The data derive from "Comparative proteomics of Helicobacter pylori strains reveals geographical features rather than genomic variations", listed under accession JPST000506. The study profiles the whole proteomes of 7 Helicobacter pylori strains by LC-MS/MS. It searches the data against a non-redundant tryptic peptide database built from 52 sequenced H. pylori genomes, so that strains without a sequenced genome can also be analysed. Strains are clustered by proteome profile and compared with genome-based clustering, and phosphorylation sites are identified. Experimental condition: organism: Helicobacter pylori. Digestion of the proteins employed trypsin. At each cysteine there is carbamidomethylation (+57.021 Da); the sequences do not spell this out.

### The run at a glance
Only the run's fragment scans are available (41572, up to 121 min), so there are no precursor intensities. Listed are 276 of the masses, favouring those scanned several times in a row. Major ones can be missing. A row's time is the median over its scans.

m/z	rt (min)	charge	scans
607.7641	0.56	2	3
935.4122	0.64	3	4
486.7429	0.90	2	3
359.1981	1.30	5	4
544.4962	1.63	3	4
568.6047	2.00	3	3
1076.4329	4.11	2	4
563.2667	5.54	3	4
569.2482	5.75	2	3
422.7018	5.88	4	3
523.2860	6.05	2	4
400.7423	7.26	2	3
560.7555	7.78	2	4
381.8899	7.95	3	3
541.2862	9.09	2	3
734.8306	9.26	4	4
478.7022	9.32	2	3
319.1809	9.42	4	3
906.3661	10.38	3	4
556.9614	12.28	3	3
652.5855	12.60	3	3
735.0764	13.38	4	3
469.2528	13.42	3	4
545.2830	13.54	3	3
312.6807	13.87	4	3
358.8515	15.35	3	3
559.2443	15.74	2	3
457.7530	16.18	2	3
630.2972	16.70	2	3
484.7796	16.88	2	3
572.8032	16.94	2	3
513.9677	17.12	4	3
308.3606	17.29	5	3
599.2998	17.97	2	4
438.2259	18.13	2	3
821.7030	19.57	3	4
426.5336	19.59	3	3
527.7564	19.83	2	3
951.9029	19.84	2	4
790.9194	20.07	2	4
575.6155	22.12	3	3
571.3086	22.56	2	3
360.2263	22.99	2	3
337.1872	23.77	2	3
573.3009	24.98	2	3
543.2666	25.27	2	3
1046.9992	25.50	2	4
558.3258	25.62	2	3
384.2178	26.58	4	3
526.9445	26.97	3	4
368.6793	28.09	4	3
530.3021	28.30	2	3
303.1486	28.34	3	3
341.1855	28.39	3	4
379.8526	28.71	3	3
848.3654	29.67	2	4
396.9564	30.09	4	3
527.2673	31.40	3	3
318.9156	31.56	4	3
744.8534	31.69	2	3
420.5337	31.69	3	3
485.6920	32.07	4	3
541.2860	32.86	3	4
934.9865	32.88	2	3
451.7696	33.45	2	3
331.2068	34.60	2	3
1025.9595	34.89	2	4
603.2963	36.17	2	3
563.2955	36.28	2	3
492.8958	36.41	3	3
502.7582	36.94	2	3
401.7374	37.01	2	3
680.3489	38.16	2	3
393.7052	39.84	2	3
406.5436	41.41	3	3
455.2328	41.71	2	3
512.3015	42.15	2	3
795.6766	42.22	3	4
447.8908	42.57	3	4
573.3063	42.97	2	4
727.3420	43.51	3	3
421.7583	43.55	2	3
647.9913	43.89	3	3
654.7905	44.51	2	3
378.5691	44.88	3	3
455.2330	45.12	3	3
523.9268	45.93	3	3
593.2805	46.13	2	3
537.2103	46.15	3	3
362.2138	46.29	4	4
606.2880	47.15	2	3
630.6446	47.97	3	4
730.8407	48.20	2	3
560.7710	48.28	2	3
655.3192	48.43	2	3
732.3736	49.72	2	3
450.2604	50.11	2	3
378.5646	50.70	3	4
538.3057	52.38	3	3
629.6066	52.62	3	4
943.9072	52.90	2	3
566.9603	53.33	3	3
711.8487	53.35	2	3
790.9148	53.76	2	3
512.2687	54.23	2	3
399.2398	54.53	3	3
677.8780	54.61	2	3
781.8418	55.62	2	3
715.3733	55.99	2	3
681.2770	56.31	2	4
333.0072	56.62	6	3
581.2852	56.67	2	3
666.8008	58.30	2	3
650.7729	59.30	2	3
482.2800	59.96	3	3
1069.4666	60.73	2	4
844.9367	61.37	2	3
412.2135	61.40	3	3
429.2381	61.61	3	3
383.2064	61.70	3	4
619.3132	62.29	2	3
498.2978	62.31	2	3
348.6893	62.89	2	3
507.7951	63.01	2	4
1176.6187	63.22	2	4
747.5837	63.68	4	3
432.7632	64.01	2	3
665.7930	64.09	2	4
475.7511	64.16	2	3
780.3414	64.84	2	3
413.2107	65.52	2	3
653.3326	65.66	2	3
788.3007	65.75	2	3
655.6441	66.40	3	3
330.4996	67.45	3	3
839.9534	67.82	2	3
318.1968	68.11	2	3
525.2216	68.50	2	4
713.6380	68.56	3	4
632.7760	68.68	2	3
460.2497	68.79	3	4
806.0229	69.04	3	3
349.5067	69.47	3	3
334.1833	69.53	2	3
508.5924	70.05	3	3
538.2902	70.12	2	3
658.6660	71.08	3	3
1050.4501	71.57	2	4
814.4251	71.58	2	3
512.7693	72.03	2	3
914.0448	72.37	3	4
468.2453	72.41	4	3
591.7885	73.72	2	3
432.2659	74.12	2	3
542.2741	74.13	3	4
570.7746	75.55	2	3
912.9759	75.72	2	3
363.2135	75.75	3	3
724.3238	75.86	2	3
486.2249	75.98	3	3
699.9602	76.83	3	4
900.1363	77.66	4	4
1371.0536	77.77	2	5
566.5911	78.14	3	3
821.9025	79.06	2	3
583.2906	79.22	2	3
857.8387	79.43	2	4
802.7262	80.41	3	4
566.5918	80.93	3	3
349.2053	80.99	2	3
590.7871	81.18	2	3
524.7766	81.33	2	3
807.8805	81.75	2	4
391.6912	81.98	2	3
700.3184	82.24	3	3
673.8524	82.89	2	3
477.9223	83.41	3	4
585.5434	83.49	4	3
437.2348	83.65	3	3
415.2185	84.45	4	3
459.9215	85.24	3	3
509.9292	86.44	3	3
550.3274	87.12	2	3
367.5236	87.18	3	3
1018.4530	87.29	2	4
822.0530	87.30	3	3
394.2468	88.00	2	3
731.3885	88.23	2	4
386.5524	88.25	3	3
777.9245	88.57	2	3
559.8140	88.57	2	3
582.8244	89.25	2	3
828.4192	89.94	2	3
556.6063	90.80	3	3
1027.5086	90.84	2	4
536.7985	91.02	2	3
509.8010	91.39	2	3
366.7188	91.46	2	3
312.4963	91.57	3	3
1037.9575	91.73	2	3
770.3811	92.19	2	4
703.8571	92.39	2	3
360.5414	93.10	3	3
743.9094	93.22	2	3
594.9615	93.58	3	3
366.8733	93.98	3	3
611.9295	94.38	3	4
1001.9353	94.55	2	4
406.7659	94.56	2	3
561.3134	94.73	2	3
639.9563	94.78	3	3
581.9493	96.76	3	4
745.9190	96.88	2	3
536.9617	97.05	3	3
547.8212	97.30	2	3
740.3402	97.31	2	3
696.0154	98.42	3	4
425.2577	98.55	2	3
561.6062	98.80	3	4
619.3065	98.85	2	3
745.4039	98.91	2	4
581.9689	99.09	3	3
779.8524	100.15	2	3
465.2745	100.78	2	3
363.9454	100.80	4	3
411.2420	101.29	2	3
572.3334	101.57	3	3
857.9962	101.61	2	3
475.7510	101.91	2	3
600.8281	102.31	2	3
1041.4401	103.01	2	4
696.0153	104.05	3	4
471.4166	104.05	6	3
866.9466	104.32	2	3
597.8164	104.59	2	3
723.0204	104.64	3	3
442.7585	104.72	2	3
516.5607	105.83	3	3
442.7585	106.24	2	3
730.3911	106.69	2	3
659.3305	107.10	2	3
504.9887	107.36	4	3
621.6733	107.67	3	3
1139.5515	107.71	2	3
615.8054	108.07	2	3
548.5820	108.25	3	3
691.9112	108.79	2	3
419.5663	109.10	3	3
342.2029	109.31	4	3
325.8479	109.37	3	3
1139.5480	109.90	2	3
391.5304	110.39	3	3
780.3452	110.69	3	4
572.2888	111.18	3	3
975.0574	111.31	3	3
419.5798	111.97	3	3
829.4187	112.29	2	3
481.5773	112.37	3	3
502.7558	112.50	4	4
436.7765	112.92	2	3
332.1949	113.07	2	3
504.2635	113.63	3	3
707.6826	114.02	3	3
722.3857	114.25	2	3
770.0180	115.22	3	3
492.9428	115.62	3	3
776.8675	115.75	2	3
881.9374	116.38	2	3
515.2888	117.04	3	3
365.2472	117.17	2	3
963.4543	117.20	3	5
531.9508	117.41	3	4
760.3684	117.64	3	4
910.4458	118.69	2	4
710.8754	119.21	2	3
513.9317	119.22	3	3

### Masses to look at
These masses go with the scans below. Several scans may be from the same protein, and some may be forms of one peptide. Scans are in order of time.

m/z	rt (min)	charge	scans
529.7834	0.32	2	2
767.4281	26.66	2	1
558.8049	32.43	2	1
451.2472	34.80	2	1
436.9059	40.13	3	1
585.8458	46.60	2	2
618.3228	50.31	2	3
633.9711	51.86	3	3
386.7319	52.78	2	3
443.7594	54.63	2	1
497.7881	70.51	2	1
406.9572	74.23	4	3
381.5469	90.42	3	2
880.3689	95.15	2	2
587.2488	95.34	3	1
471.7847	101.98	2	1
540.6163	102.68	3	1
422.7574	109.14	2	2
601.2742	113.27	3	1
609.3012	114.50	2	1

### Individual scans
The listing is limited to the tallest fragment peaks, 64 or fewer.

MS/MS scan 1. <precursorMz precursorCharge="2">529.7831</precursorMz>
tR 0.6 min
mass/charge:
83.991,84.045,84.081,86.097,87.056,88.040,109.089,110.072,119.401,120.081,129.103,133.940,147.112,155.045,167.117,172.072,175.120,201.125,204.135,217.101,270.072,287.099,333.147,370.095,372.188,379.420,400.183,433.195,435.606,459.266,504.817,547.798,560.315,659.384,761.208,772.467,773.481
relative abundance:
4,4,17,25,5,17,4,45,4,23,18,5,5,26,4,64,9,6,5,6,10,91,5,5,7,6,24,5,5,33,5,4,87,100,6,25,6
ID: NGDIVTGQVR
Estimated confidence: confident
Fragment matches: imm. Q-NH3 84.05, imm. L/I 86.10, a1 87.06, imm. D 88.04, b2-NH3 155.05, b2 172.07, y1 175.12, int VT 201.13, b3-NH3 270.07, b3 287.10, a4 372.19, b4 400.18, y4 459.27, y5 560.32, y6 659.38, y7 772.47

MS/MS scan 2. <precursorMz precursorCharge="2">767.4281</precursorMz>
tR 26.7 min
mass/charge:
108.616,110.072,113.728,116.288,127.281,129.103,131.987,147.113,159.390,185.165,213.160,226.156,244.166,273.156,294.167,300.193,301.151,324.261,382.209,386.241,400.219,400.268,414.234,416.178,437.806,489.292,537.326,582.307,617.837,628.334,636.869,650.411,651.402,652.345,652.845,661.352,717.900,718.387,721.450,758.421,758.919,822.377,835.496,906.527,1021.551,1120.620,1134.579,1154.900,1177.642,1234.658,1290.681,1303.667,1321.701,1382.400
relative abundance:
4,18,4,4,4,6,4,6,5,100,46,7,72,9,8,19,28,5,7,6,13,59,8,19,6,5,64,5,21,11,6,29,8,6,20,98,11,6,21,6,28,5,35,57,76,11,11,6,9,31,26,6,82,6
ID: VLSGGVDANALHRPK
Estimated confidence: confident
Fragment matches: imm. H 110.07, y1-H2O 129.10, y1 147.11, a2 185.17, b2 213.16, y2-H2O 226.16, y2 244.17, int HR 294.17, b3 300.19, int SGGV 301.15, a5 386.24, y3 400.27, b5 414.23, y4 537.33, y12²⁺ 617.84, b7 628.33, y5 650.41, y13-H2O²⁺ 652.35, y13-NH3²⁺ 652.85, y13²⁺ 661.35, y14²⁺ 717.90, y6 721.45, precursor-H2O²⁺ 758.42, precursor-NH3²⁺ 758.92, y7 835.50, y8 906.53, y9 1021.55, y10 1120.62, b12 1134.58, y11 1177.64, y12 1234.66, b13 1290.68, y13 1321.70

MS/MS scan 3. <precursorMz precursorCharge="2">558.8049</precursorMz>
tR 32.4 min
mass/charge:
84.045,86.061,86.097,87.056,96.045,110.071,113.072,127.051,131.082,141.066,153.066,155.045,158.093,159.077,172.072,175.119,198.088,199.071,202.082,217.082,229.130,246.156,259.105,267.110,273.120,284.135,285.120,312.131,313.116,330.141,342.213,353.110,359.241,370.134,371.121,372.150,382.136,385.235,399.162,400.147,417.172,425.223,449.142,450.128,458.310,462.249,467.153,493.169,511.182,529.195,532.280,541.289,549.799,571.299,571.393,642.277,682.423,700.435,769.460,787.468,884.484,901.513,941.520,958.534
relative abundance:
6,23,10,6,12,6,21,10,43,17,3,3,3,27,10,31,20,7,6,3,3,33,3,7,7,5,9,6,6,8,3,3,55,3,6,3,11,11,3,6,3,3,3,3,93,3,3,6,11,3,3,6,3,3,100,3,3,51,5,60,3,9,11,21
ID: GTGNSEIVLAR
Estimated confidence: confident
Fragment matches: imm. E-H2O 84.05, imm. L/I 86.10, imm. N 87.06, a2 131.08, b2-H2O 141.07, y1-NH3 158.09, b2 159.08, int GN 172.07, y1 175.12, b3-H2O 198.09, int SE-H2O 199.07, int NS 202.08, int SE 217.08, y2-NH3 229.13, y2 246.16, int GNS 259.11, int TGN 273.12, b4-H2O 312.13, b4-NH3 313.12, b4 330.14, y3-NH3 342.21, y3 359.24, y7-H2O²⁺ 385.24, b5-H2O 399.16, b5-NH3 400.15, b5 417.17, y4 458.31, b6-NH3 529.20, precursor-H2O²⁺ 549.80, y5 571.39, b7-NH3 642.28, y6-H2O 682.42, y6 700.44, y7-H2O 769.46, y7 787.47, y8-NH3 884.48, y8 901.51, y9 958.53

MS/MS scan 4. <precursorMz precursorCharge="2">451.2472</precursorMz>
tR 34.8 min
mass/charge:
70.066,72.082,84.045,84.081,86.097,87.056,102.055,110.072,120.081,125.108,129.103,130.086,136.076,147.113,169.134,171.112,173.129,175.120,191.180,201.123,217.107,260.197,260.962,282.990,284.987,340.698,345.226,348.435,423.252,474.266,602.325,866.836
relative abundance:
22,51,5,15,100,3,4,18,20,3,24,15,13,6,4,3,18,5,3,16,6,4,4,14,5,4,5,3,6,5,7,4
ID: KNGNNNLK
Estimated confidence: possible
Fragment matches: imm. K-NH3 84.08, imm. L/I 86.10, imm. N 87.06, y1-H2O 129.10, y1-NH3 130.09, y1 147.11, y2 260.20, y5 602.33

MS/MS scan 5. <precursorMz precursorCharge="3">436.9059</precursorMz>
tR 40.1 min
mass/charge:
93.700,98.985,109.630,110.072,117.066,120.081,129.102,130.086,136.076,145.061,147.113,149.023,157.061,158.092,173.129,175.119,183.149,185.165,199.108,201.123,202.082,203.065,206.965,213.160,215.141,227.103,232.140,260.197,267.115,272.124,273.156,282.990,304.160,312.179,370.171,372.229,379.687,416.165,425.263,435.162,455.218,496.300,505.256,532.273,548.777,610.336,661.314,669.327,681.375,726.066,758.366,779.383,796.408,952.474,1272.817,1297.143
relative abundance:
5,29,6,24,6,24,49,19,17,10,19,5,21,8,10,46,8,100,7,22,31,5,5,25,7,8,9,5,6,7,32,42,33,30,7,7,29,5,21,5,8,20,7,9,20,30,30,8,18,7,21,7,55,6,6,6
Relative to scan 2, the neutral mass is about 225.15 Da lighter. Shared peaks include that scan's b2. Shifted by that mass: scan 2's y3 to 175.12 (y1 here), y4 to 312.18 (y2 here), y5 to 425.26 (y3 here), y6 to 496.30 (y4 here), y7 to 610.34 (y5 here).
ID: VLSGGVDANALHR
Estimated confidence: confident
Fragment matches: imm. H 110.07, int SG-CO 117.07, int SG 145.06, y1-NH3 158.09, int LS-CO 173.13, y1 175.12, a2 185.17, int LS 201.12, int SGG 202.08, b2 213.16, int GVD 272.12, y2 312.18, y3 425.26, y4 496.30, y10²⁺ 505.26, y11²⁺ 548.78, y5 610.34, y6 681.38, y7-NH3 779.38, y7 796.41

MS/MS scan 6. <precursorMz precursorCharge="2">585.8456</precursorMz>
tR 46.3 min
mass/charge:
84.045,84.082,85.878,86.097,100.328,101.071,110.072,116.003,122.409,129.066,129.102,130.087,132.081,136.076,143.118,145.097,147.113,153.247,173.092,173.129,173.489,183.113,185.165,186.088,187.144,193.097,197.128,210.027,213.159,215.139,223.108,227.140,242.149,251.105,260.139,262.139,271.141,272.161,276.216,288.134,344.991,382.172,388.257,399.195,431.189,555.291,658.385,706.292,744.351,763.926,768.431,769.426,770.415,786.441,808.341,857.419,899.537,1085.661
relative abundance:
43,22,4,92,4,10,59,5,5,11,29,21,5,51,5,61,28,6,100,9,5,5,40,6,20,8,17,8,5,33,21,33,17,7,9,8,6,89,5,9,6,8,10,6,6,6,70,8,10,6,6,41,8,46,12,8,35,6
ID: TAVIQGNVQIK
Estimated confidence: confident
Fragment matches: imm. Q-NH3 84.05, imm. K-NH3 84.08, imm. L/I 86.10, imm. Q 101.07, y1-H2O 129.10, y1-NH3 130.09, a2 145.10, y1 147.11, b2 173.09, int VI-CO 185.17, int QG 186.09, int VI 213.16, int IQ 242.15, int GNV 271.14, b3 272.16, y3 388.26, y6 658.39, y7-NH3 769.43, y7 786.44, y8 899.54

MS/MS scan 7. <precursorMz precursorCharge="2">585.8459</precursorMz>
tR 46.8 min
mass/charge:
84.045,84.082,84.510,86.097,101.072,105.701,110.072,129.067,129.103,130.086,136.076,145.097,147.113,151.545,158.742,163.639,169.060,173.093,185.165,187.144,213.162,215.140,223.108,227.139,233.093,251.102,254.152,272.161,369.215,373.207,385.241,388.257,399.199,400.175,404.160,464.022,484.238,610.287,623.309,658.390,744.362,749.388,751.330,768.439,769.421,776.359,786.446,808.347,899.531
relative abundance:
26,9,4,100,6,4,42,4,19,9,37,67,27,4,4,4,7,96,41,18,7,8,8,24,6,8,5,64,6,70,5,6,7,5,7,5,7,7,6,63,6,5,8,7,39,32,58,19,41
Same precursor as scan 6. The peaks in common include scan 6's b2, b3, y1, y3, y6, y7 and y8.
ID: TAVIQGNVQIK
Estimated confidence: confident
Fragment matches: imm. Q-NH3 84.05, imm. K-NH3 84.08, imm. L/I 86.10, imm. Q 101.07, y1-H2O 129.10, y1-NH3 130.09, a2 145.10, y1 147.11, b2 173.09, int VI-CO 185.17, int VI 213.16, b3-H2O 254.15, b3 272.16, b4 385.24, y3 388.26, int QGNV 399.20, y6 658.39, y7-NH3 769.42, y7 786.45, y8 899.53

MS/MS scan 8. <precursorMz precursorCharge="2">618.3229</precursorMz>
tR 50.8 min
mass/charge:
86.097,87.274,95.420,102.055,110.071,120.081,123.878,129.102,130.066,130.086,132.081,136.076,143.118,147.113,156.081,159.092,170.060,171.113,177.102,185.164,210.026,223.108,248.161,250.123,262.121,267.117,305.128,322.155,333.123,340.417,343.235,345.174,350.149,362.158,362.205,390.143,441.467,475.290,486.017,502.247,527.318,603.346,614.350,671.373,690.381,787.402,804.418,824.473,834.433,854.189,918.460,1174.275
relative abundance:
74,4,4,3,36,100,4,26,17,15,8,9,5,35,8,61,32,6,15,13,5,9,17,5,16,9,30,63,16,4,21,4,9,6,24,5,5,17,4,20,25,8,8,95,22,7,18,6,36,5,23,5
ID: IGFNNSQINTK
Estimated confidence: confident
Fragment matches: imm. L/I 86.10, imm. F 120.08, y1-H2O 129.10, y1-NH3 130.09, a2 143.12, y1 147.11, b2 171.11, y2 248.16, y3-NH3 345.17, y3 362.21, y4 475.29, y5 603.35, y6 690.38, y7-NH3 787.40, y7 804.42, y8 918.46

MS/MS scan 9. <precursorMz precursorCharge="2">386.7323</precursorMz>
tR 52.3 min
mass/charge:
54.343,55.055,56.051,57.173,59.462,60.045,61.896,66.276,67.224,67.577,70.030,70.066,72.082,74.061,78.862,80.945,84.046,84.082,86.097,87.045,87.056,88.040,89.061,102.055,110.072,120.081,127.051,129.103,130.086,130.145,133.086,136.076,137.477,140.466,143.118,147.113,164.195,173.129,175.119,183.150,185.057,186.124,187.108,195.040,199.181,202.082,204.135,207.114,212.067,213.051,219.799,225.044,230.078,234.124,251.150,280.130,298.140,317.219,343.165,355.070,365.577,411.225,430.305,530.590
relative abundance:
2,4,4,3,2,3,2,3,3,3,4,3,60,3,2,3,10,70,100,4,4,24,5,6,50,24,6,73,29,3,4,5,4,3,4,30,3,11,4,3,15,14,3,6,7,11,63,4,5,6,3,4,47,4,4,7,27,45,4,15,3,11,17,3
ID: DNILLGK
Estimated confidence: confident
Fragment matches: imm. K-NH3 84.08, imm. L/I 86.10, imm. N 87.06, a1 88.04, y1-H2O 129.10, y1-NH3 130.09, y1 147.11, y2-H2O 186.12, y2-NH3 187.11, a2 202.08, y2 204.14, b2-H2O 212.07, b2-NH3 213.05, b2 230.08, y3 317.22, b3 343.17, y4 430.31

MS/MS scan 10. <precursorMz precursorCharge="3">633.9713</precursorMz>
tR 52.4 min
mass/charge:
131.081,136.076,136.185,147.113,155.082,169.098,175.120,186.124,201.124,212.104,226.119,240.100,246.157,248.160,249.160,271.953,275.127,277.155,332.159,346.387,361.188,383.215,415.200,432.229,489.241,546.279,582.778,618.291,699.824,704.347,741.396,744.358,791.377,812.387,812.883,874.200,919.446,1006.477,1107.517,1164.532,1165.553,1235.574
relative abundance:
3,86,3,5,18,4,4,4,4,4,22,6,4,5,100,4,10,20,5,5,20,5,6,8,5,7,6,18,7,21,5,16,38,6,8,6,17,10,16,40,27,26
ID: YLGPAYAGTSQSASYHAR
Estimated confidence: confident
Fragment matches: imm. Y 136.08, int GP 155.08, int PA 169.10, y1 175.12, int GPA 226.12, y2 246.16, a2 249.16, b2 277.16, int PAY 332.16, y3 383.22, y4 546.28, y11²⁺ 582.78, y12²⁺ 618.29, y13²⁺ 699.82, y6 704.35, y7 791.38, y16²⁺ 812.39, y16²⁺ M+1 812.88, y8 919.45, y9 1006.48, y10 1107.52, y11 1164.53, y12 1235.57

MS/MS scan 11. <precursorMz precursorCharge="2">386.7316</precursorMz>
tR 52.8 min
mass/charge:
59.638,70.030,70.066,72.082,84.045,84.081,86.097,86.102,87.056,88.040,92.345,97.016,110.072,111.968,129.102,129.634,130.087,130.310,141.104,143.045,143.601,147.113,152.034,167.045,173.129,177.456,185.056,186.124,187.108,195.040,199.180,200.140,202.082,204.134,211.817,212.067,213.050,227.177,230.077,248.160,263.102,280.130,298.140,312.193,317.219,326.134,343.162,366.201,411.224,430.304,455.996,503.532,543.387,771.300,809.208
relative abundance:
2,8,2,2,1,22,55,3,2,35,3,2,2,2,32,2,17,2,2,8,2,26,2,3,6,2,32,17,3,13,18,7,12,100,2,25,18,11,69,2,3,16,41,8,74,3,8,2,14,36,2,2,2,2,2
The same precursor as scan 9. Recurring here: that scan's b2, b3, y1, y2, y3 and y4.
ID: DNILLGK
Estimated confidence: confident
Fragment matches: imm. K-NH3 84.08, imm. L/I 86.10, imm. N 87.06, a1 88.04, y1-H2O 129.10, y1-NH3 130.09, y1 147.11, y2-H2O 186.12, y2-NH3 187.11, int IL-CO 199.18, a2 202.08, y2 204.13, b2-H2O 212.07, b2-NH3 213.05, int IL 227.18, b2 230.08, y3 317.22, b3-NH3 326.13, b3 343.16, y4 430.30, y5 543.39

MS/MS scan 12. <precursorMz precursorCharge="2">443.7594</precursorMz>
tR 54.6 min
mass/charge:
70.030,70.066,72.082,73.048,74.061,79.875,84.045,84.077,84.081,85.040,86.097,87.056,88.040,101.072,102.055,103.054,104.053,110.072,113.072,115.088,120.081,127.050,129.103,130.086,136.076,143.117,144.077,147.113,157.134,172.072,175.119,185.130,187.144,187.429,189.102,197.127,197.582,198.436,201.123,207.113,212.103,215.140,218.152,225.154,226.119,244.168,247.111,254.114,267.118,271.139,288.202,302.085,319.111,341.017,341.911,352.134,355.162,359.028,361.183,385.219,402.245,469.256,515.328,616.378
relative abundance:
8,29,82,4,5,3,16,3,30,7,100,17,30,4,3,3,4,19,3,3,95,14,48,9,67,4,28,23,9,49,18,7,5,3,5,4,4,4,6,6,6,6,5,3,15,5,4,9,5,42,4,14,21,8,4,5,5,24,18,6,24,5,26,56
ID: NGVTLNIR
Estimated confidence: confident
Fragment matches: imm. V 72.08, imm. T 74.06, imm. L/I 86.10, a1 87.06, a2 144.08, b2 172.07, y1 175.12, int TL-CO 187.14, int TL-H2O 197.13, int VT 201.12, int TL 215.14, b3-NH3 254.11, b3 271.14, y2 288.20, b4-NH3 355.16, y3-NH3 385.22, y3 402.25, y4 515.33, y5 616.38

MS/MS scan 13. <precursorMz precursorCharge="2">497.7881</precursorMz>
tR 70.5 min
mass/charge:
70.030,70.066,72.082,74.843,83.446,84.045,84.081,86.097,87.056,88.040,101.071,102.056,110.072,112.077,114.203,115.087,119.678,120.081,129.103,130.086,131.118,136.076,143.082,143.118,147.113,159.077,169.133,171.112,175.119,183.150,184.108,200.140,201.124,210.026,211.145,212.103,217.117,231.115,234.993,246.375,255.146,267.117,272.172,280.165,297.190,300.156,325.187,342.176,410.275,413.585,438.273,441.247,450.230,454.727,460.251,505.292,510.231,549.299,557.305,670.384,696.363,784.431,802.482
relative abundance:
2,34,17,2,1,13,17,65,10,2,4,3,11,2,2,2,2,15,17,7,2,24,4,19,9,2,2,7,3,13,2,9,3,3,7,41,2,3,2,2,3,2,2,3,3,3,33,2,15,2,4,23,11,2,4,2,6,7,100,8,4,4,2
ID: LPNIPSTPR
Estimated confidence: confident
Fragment matches: imm. P 70.07, imm. L/I 86.10, imm. N 87.06, y1 175.12, a2 183.15, int PN-CO 184.11, b2 211.15, int PN 212.10, y2-NH3 255.15, y2 272.17, a3 297.19, b3 325.19, a4 410.28, b4 438.27, y8²⁺ 441.25, y4 460.25, y5 557.31, y6 670.38, y7 784.43

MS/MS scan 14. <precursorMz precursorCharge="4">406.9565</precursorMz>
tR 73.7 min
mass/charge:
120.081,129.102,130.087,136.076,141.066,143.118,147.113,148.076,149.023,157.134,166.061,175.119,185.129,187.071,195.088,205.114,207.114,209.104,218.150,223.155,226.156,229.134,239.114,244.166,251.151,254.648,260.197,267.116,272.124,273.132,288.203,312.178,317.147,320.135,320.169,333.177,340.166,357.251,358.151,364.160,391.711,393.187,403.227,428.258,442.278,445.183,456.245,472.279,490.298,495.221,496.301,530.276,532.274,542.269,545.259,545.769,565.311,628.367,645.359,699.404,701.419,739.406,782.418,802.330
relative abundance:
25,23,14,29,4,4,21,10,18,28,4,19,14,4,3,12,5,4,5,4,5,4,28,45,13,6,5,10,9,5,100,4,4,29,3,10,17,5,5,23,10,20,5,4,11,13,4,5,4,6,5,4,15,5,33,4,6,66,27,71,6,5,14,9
ID: THTPVSGYHIEDLR
Estimated confidence: confident
Fragment matches: imm. Y 136.08, y1 175.12, b2 239.11, y2 288.20, b3 340.17, int GYH 358.15, y6²⁺ 391.71, y3 403.23, int SGYH 445.18, int HIED 495.22, y4 532.27, y5 645.36, y6 782.42
Looks chimeric with: IAGVDLPK/2 at m/z 406.75, with y1 147.11, b2 185.13, y2 244.17, y3 357.25, b5 456.25, y4 472.28, y6 628.37, y7 699.40

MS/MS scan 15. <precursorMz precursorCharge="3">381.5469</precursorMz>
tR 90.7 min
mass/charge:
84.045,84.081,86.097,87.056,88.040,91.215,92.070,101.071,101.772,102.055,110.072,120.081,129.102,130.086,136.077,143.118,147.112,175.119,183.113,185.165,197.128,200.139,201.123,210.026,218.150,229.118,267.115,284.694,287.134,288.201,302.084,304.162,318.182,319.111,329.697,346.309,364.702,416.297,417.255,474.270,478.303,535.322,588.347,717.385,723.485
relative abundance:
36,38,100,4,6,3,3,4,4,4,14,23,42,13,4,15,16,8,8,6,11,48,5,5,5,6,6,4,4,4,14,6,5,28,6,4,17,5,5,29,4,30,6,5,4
ID: unassigned

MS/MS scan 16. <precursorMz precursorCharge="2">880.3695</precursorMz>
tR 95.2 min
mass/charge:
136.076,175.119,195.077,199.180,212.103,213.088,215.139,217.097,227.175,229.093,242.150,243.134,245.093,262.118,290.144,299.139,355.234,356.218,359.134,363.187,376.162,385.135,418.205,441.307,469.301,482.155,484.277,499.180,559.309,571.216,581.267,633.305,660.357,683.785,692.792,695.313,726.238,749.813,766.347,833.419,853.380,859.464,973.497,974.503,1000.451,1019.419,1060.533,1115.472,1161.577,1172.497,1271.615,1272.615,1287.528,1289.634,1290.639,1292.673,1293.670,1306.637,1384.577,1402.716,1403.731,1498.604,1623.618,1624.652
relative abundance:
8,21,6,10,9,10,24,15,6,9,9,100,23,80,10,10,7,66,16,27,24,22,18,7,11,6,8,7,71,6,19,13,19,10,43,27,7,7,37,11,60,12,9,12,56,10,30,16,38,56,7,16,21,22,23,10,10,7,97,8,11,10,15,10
ID: FNNPDGDFSANYQDR
Estimated confidence: confident
Fragment matches: imm. Y 136.08, y1 175.12, int NP 212.10, int PD 213.09, int NN 229.09, b2-NH3 245.09, b2 262.12, y2 290.14, b3-NH3 359.13, b3 376.16, int PDGD 385.14, y3 418.21, b5-NH3 571.22, y4 581.27, y12-H2O²⁺ 683.79, y12²⁺ 692.79, y5 695.31, y13²⁺ 749.81, y6 766.35, y7 853.38, y8 1000.45, y9 1115.47, y10 1172.50, y11 1287.53, y12 1384.58
Looks chimeric with: IEIIQTSNAQTPVTDK/2 at m/z 879.47, with b2 243.13, b3 356.22, y3 363.19, b4 469.30, y5 559.31, y6 660.36, y9 973.50, y10 1060.53, y11 1161.58, y12 1289.63, y13 1402.72

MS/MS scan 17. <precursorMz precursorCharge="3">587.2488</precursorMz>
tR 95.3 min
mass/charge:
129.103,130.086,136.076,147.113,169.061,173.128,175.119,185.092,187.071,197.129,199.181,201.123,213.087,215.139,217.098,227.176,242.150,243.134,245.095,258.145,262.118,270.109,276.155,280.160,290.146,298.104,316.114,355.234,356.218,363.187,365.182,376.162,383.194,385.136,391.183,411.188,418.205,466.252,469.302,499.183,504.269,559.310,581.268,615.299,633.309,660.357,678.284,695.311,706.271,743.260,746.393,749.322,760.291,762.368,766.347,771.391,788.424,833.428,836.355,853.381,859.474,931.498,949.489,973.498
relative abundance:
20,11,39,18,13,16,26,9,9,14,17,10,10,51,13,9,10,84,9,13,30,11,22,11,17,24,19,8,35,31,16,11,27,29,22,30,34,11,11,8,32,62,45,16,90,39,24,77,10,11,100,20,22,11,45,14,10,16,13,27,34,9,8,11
The same neutral mass as scan 16, in a different charge state and at about the same time. Recurring here: that scan's b3, y1, y2, y3, y4, y5, y6 and y7.
ID: FNNPDGDFSANYQDR
Estimated confidence: confident
Fragment matches: imm. Y 136.08, y1 175.12, b2-NH3 245.10, b2 262.12, int PDG 270.11, y2 290.15, b3 376.16, int PDGD 385.14, y3 418.21, y4 581.27, y5-NH3 678.28, y5 695.31, b7-NH3 743.26, y6-NH3 749.32, b7 760.29, y6 766.35, y7-NH3 836.36, y7 853.38
Looks chimeric with: IEIIQTSNAQTPVTDK/3 at m/z 586.65, with y1 147.11, b2 243.13, b3 356.22, y3 363.19, b4 469.30, y5 559.31, y6 660.36, y9 973.50

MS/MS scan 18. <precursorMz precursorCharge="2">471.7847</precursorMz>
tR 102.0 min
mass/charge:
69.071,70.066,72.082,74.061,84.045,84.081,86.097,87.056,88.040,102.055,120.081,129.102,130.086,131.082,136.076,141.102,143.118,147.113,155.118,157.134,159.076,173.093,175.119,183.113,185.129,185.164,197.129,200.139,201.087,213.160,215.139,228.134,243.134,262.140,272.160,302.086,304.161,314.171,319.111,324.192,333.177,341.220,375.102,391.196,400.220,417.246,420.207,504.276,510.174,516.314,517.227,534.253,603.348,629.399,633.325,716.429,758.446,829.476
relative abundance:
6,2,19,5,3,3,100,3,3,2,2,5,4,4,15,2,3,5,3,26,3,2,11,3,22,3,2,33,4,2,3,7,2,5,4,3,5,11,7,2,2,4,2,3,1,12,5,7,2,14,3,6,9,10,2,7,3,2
ID: IAELVLER
Estimated confidence: confident
Fragment matches: imm. V 72.08, imm. E-H2O 84.05, imm. L/I 86.10, imm. E 102.06, a2 157.13, int AE-CO 173.09, y1 175.12, b2 185.13, int LV-CO 185.16, int AE 201.09, int LV 213.16, int EL-CO 215.14, int EL 243.13, y2 304.16, b3 314.17, y3-NH3 400.22, y3 417.25, y4 516.31, y5 629.40, y6 758.45, y7 829.48
Looks chimeric with: NILVLSER/2 at m/z 472.28, with b2 228.13, b3 341.22, y3 391.20, y4 504.28, y5 603.35, y6 716.43

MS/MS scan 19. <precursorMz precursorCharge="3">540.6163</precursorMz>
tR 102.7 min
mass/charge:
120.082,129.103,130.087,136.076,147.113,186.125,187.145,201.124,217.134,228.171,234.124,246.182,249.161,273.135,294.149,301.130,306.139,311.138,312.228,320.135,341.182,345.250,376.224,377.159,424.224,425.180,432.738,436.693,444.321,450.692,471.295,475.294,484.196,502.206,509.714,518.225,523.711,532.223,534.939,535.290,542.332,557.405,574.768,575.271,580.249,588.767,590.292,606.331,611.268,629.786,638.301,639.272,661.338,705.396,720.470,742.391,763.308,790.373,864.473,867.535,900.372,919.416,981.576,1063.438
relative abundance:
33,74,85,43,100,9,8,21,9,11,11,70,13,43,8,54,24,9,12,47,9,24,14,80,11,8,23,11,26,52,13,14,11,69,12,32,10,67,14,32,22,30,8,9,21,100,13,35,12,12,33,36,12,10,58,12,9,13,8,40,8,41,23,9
ID: HYSNHNFYIVVVK
Estimated confidence: confident
Fragment matches: imm. F 120.08, y1-H2O 129.10, y1-NH3 130.09, imm. Y 136.08, y1 147.11, y2-H2O 228.17, y2 246.18, a2 273.14, b2 301.13, int FY 311.14, int IVV 312.23, b5²⁺ 320.14, y3 345.25, int YIV 376.22, b6²⁺ 377.16, int FYI 424.22, int NFY 425.18, y4 444.32, b7²⁺ 450.69, int YIVV 475.29, b4-H2O 484.20, b4 502.21, b8-NH3²⁺ 523.71, b8²⁺ 532.22, precursor-NH3³⁺ 534.94, y5 557.41, b9-NH3²⁺ 580.25, b9²⁺ 588.77, a5 611.27, b10-NH3²⁺ 629.79, b10²⁺ 638.30, b5 639.27, y6 720.47, y7 867.54, b7 900.37, y8 981.58, b8 1063.44

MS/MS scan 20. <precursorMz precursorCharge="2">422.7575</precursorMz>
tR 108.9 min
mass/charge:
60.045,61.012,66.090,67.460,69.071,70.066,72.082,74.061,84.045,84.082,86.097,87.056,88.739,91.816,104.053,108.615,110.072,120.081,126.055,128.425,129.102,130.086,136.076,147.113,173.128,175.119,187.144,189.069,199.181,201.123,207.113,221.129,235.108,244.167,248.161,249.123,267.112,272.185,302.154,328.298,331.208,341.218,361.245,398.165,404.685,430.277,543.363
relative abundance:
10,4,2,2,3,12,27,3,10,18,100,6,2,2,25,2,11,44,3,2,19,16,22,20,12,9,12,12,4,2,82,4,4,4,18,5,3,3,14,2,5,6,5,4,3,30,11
ID: MGLIVVGR
Estimated confidence: confident
Fragment matches: imm. V 72.08, imm. L/I 86.10, imm. M 104.05, y1 175.12, b2 189.07, y5²⁺ 272.19, b3 302.15, y3 331.21, y4 430.28, y5 543.36

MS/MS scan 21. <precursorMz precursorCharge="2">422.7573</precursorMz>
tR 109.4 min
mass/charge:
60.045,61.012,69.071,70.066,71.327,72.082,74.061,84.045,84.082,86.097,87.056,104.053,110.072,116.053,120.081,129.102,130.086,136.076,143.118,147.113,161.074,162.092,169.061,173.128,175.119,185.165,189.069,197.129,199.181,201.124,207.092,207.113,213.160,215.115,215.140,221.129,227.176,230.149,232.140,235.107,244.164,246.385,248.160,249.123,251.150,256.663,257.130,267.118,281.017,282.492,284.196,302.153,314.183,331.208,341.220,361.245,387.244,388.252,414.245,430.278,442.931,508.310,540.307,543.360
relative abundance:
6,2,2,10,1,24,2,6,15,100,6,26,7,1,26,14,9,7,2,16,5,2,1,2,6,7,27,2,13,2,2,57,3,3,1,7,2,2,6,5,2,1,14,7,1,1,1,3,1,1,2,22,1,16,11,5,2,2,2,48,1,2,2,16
The same precursor as scan 20. The peaks in common include that scan's b2, b3, y1, y3, y4 and y5.
ID: MGLIVVGR
Estimated confidence: confident
Fragment matches: imm. V 72.08, imm. L/I 86.10, imm. M 104.05, a2 161.07, y1 175.12, int IV-CO 185.17, b2 189.07, int LI-CO 199.18, int IV 213.16, y2-NH3 215.12, int LI 227.18, y2 232.14, int GLI 284.20, b3 302.15, y3-NH3 314.18, y3 331.21, precursor-NH3²⁺ 414.25, y4 430.28, y5 543.36

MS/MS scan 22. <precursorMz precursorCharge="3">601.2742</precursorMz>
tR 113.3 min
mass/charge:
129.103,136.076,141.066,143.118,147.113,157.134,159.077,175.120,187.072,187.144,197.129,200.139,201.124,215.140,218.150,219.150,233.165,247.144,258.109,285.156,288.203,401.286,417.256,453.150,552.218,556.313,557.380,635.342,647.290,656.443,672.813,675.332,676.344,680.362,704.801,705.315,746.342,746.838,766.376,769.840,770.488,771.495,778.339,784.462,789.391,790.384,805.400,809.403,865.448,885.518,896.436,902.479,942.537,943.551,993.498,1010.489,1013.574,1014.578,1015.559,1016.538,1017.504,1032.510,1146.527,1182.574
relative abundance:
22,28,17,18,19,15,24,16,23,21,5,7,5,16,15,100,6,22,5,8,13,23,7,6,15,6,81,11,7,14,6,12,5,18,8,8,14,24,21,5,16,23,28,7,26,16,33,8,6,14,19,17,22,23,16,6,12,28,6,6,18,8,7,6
ID: FVFDM(ox)EDINEENRK
Estimated confidence: confident
Fragment matches: y1-H2O 129.10, y1 147.11, a2 219.15, b2 247.14, y3 417.26, y10²⁺ 647.29, y5 675.33, y11²⁺ 704.80, y12-CH4SO²⁺ 746.34, y12-CH4SO²⁺ M+1 746.84, y12-NH3²⁺ 769.84, y12²⁺ 778.34, y6 789.39, y7 902.48, y8 1017.50, y9 1146.53
Looks chimeric with: GEAGDNVGVLLR/2 at m/z 600.32, with y1 175.12, b2 187.07, b3 258.11, y2 288.20, y3 401.29, y5 557.38, y6 656.44, y7 770.49, y8 885.52, y9 942.54, y10 1013.57

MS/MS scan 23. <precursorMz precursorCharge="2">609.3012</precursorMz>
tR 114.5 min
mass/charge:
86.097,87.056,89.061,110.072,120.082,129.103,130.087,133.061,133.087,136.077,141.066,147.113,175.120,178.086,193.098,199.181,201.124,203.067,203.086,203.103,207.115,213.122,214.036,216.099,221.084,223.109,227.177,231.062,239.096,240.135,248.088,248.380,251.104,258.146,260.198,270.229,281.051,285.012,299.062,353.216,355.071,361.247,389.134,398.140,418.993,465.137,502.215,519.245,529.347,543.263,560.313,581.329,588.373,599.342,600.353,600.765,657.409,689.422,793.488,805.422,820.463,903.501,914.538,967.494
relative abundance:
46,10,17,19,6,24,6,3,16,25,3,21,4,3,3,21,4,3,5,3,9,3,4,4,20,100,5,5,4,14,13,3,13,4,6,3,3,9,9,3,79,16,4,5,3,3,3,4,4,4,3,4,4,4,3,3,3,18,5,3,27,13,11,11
ID: SYM(ox)MTNLTLK
Estimated confidence: confident
Fragment matches: imm. L/I 86.10, imm. N 87.06, y1-H2O 129.10, y1-NH3 130.09, imm. Y 136.08, y1 147.11, int TN 216.10, a2 223.11, b2 251.10, y2 260.20, y3 361.25, b3 398.14, y5 588.37, y6 689.42, y7 820.46, y8-CH4SO 903.50, y8 967.49

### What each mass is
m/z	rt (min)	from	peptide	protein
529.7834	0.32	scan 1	NGDIVTGQVR	rho
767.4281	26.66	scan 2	VLSGGVDANALHRPK	rho
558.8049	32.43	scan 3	GTGNSEIVLAR	rho
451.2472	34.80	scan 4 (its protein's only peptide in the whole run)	KNGNNNLK (uncertain)	site-specific DNA-methyltransferase (adenine-specific) (A0A496GZ97), if the peptide is right (rests on one peptide)
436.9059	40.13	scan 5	VLSGGVDANALHR	rho
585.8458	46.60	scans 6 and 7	TAVIQGNVQIK	OstA family organic solvent tolerance protein (A0A1V3B060)
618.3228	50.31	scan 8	IGFNNSQINTK	Outer membrane protein (A0AAD1G3Q6)
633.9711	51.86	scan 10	YLGPAYAGTSQSASYHAR	Outer membrane protein (A0AAD1G3Q6)
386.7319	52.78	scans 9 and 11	DNILLGK	rho
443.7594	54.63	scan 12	NGVTLNIR	Outer membrane protein (A0AAD1G3Q6)
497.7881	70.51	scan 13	LPNIPSTPR	Potassium transporter TrkA (A0A7K1NZ18)
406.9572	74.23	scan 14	THTPVSGYHIEDLR	rho
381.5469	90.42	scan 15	no label	-
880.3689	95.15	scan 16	FNNPDGDFSANYQDR	Outer membrane protein (A0AAD1G3Q6)
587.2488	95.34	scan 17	FNNPDGDFSANYQDR	Outer membrane protein (A0AAD1G3Q6)
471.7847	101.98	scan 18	IAELVLER	rho
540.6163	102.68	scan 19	HYSNHNFYIVVVK	Potassium transporter TrkA (A0A7K1NZ18)
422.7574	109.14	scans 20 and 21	MGLIVVGR	Potassium transporter TrkA (A0A7K1NZ18)
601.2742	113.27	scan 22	FVFDM(ox)EDINEENRK	OstA family organic solvent tolerance protein (A0A1V3B060)
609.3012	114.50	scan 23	SYM(ox)MTNLTLK	Outer membrane protein (A0AAD1G3Q6)

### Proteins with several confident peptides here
- Scans 1, 2, 3, 5, 9, 11, 14 and 18: 7 peptides of Transcription termination factor Rho (rho, P56466). These scans cover residues 16-29, 115-124, 261-268, 303-317, 356-366 and 387-393 of its 438 residues.
- Scans 6, 7 and 22: 2 peptides of OstA family organic solvent tolerance protein (BCM300_01608, A0A1V3B060). These scans cover residues 49-59 and 160-173 of its 185 residues.
- Scans 8, 10, 12, 16, 17 and 23: 5 peptides of Outer membrane protein (HPATCC43504_01106, A0AAD1G3Q6). These scans cover residues 63-73, 152-169, 351-358 and 513-537 of its 538 residues.
- Scans 13, 19, 20 and 21: 3 peptides of Potassium transporter TrkA (F7218_00895, A0A7K1NZ18). These scans cover residues 25-37, 140-148 and 318-325 of its 480 residues.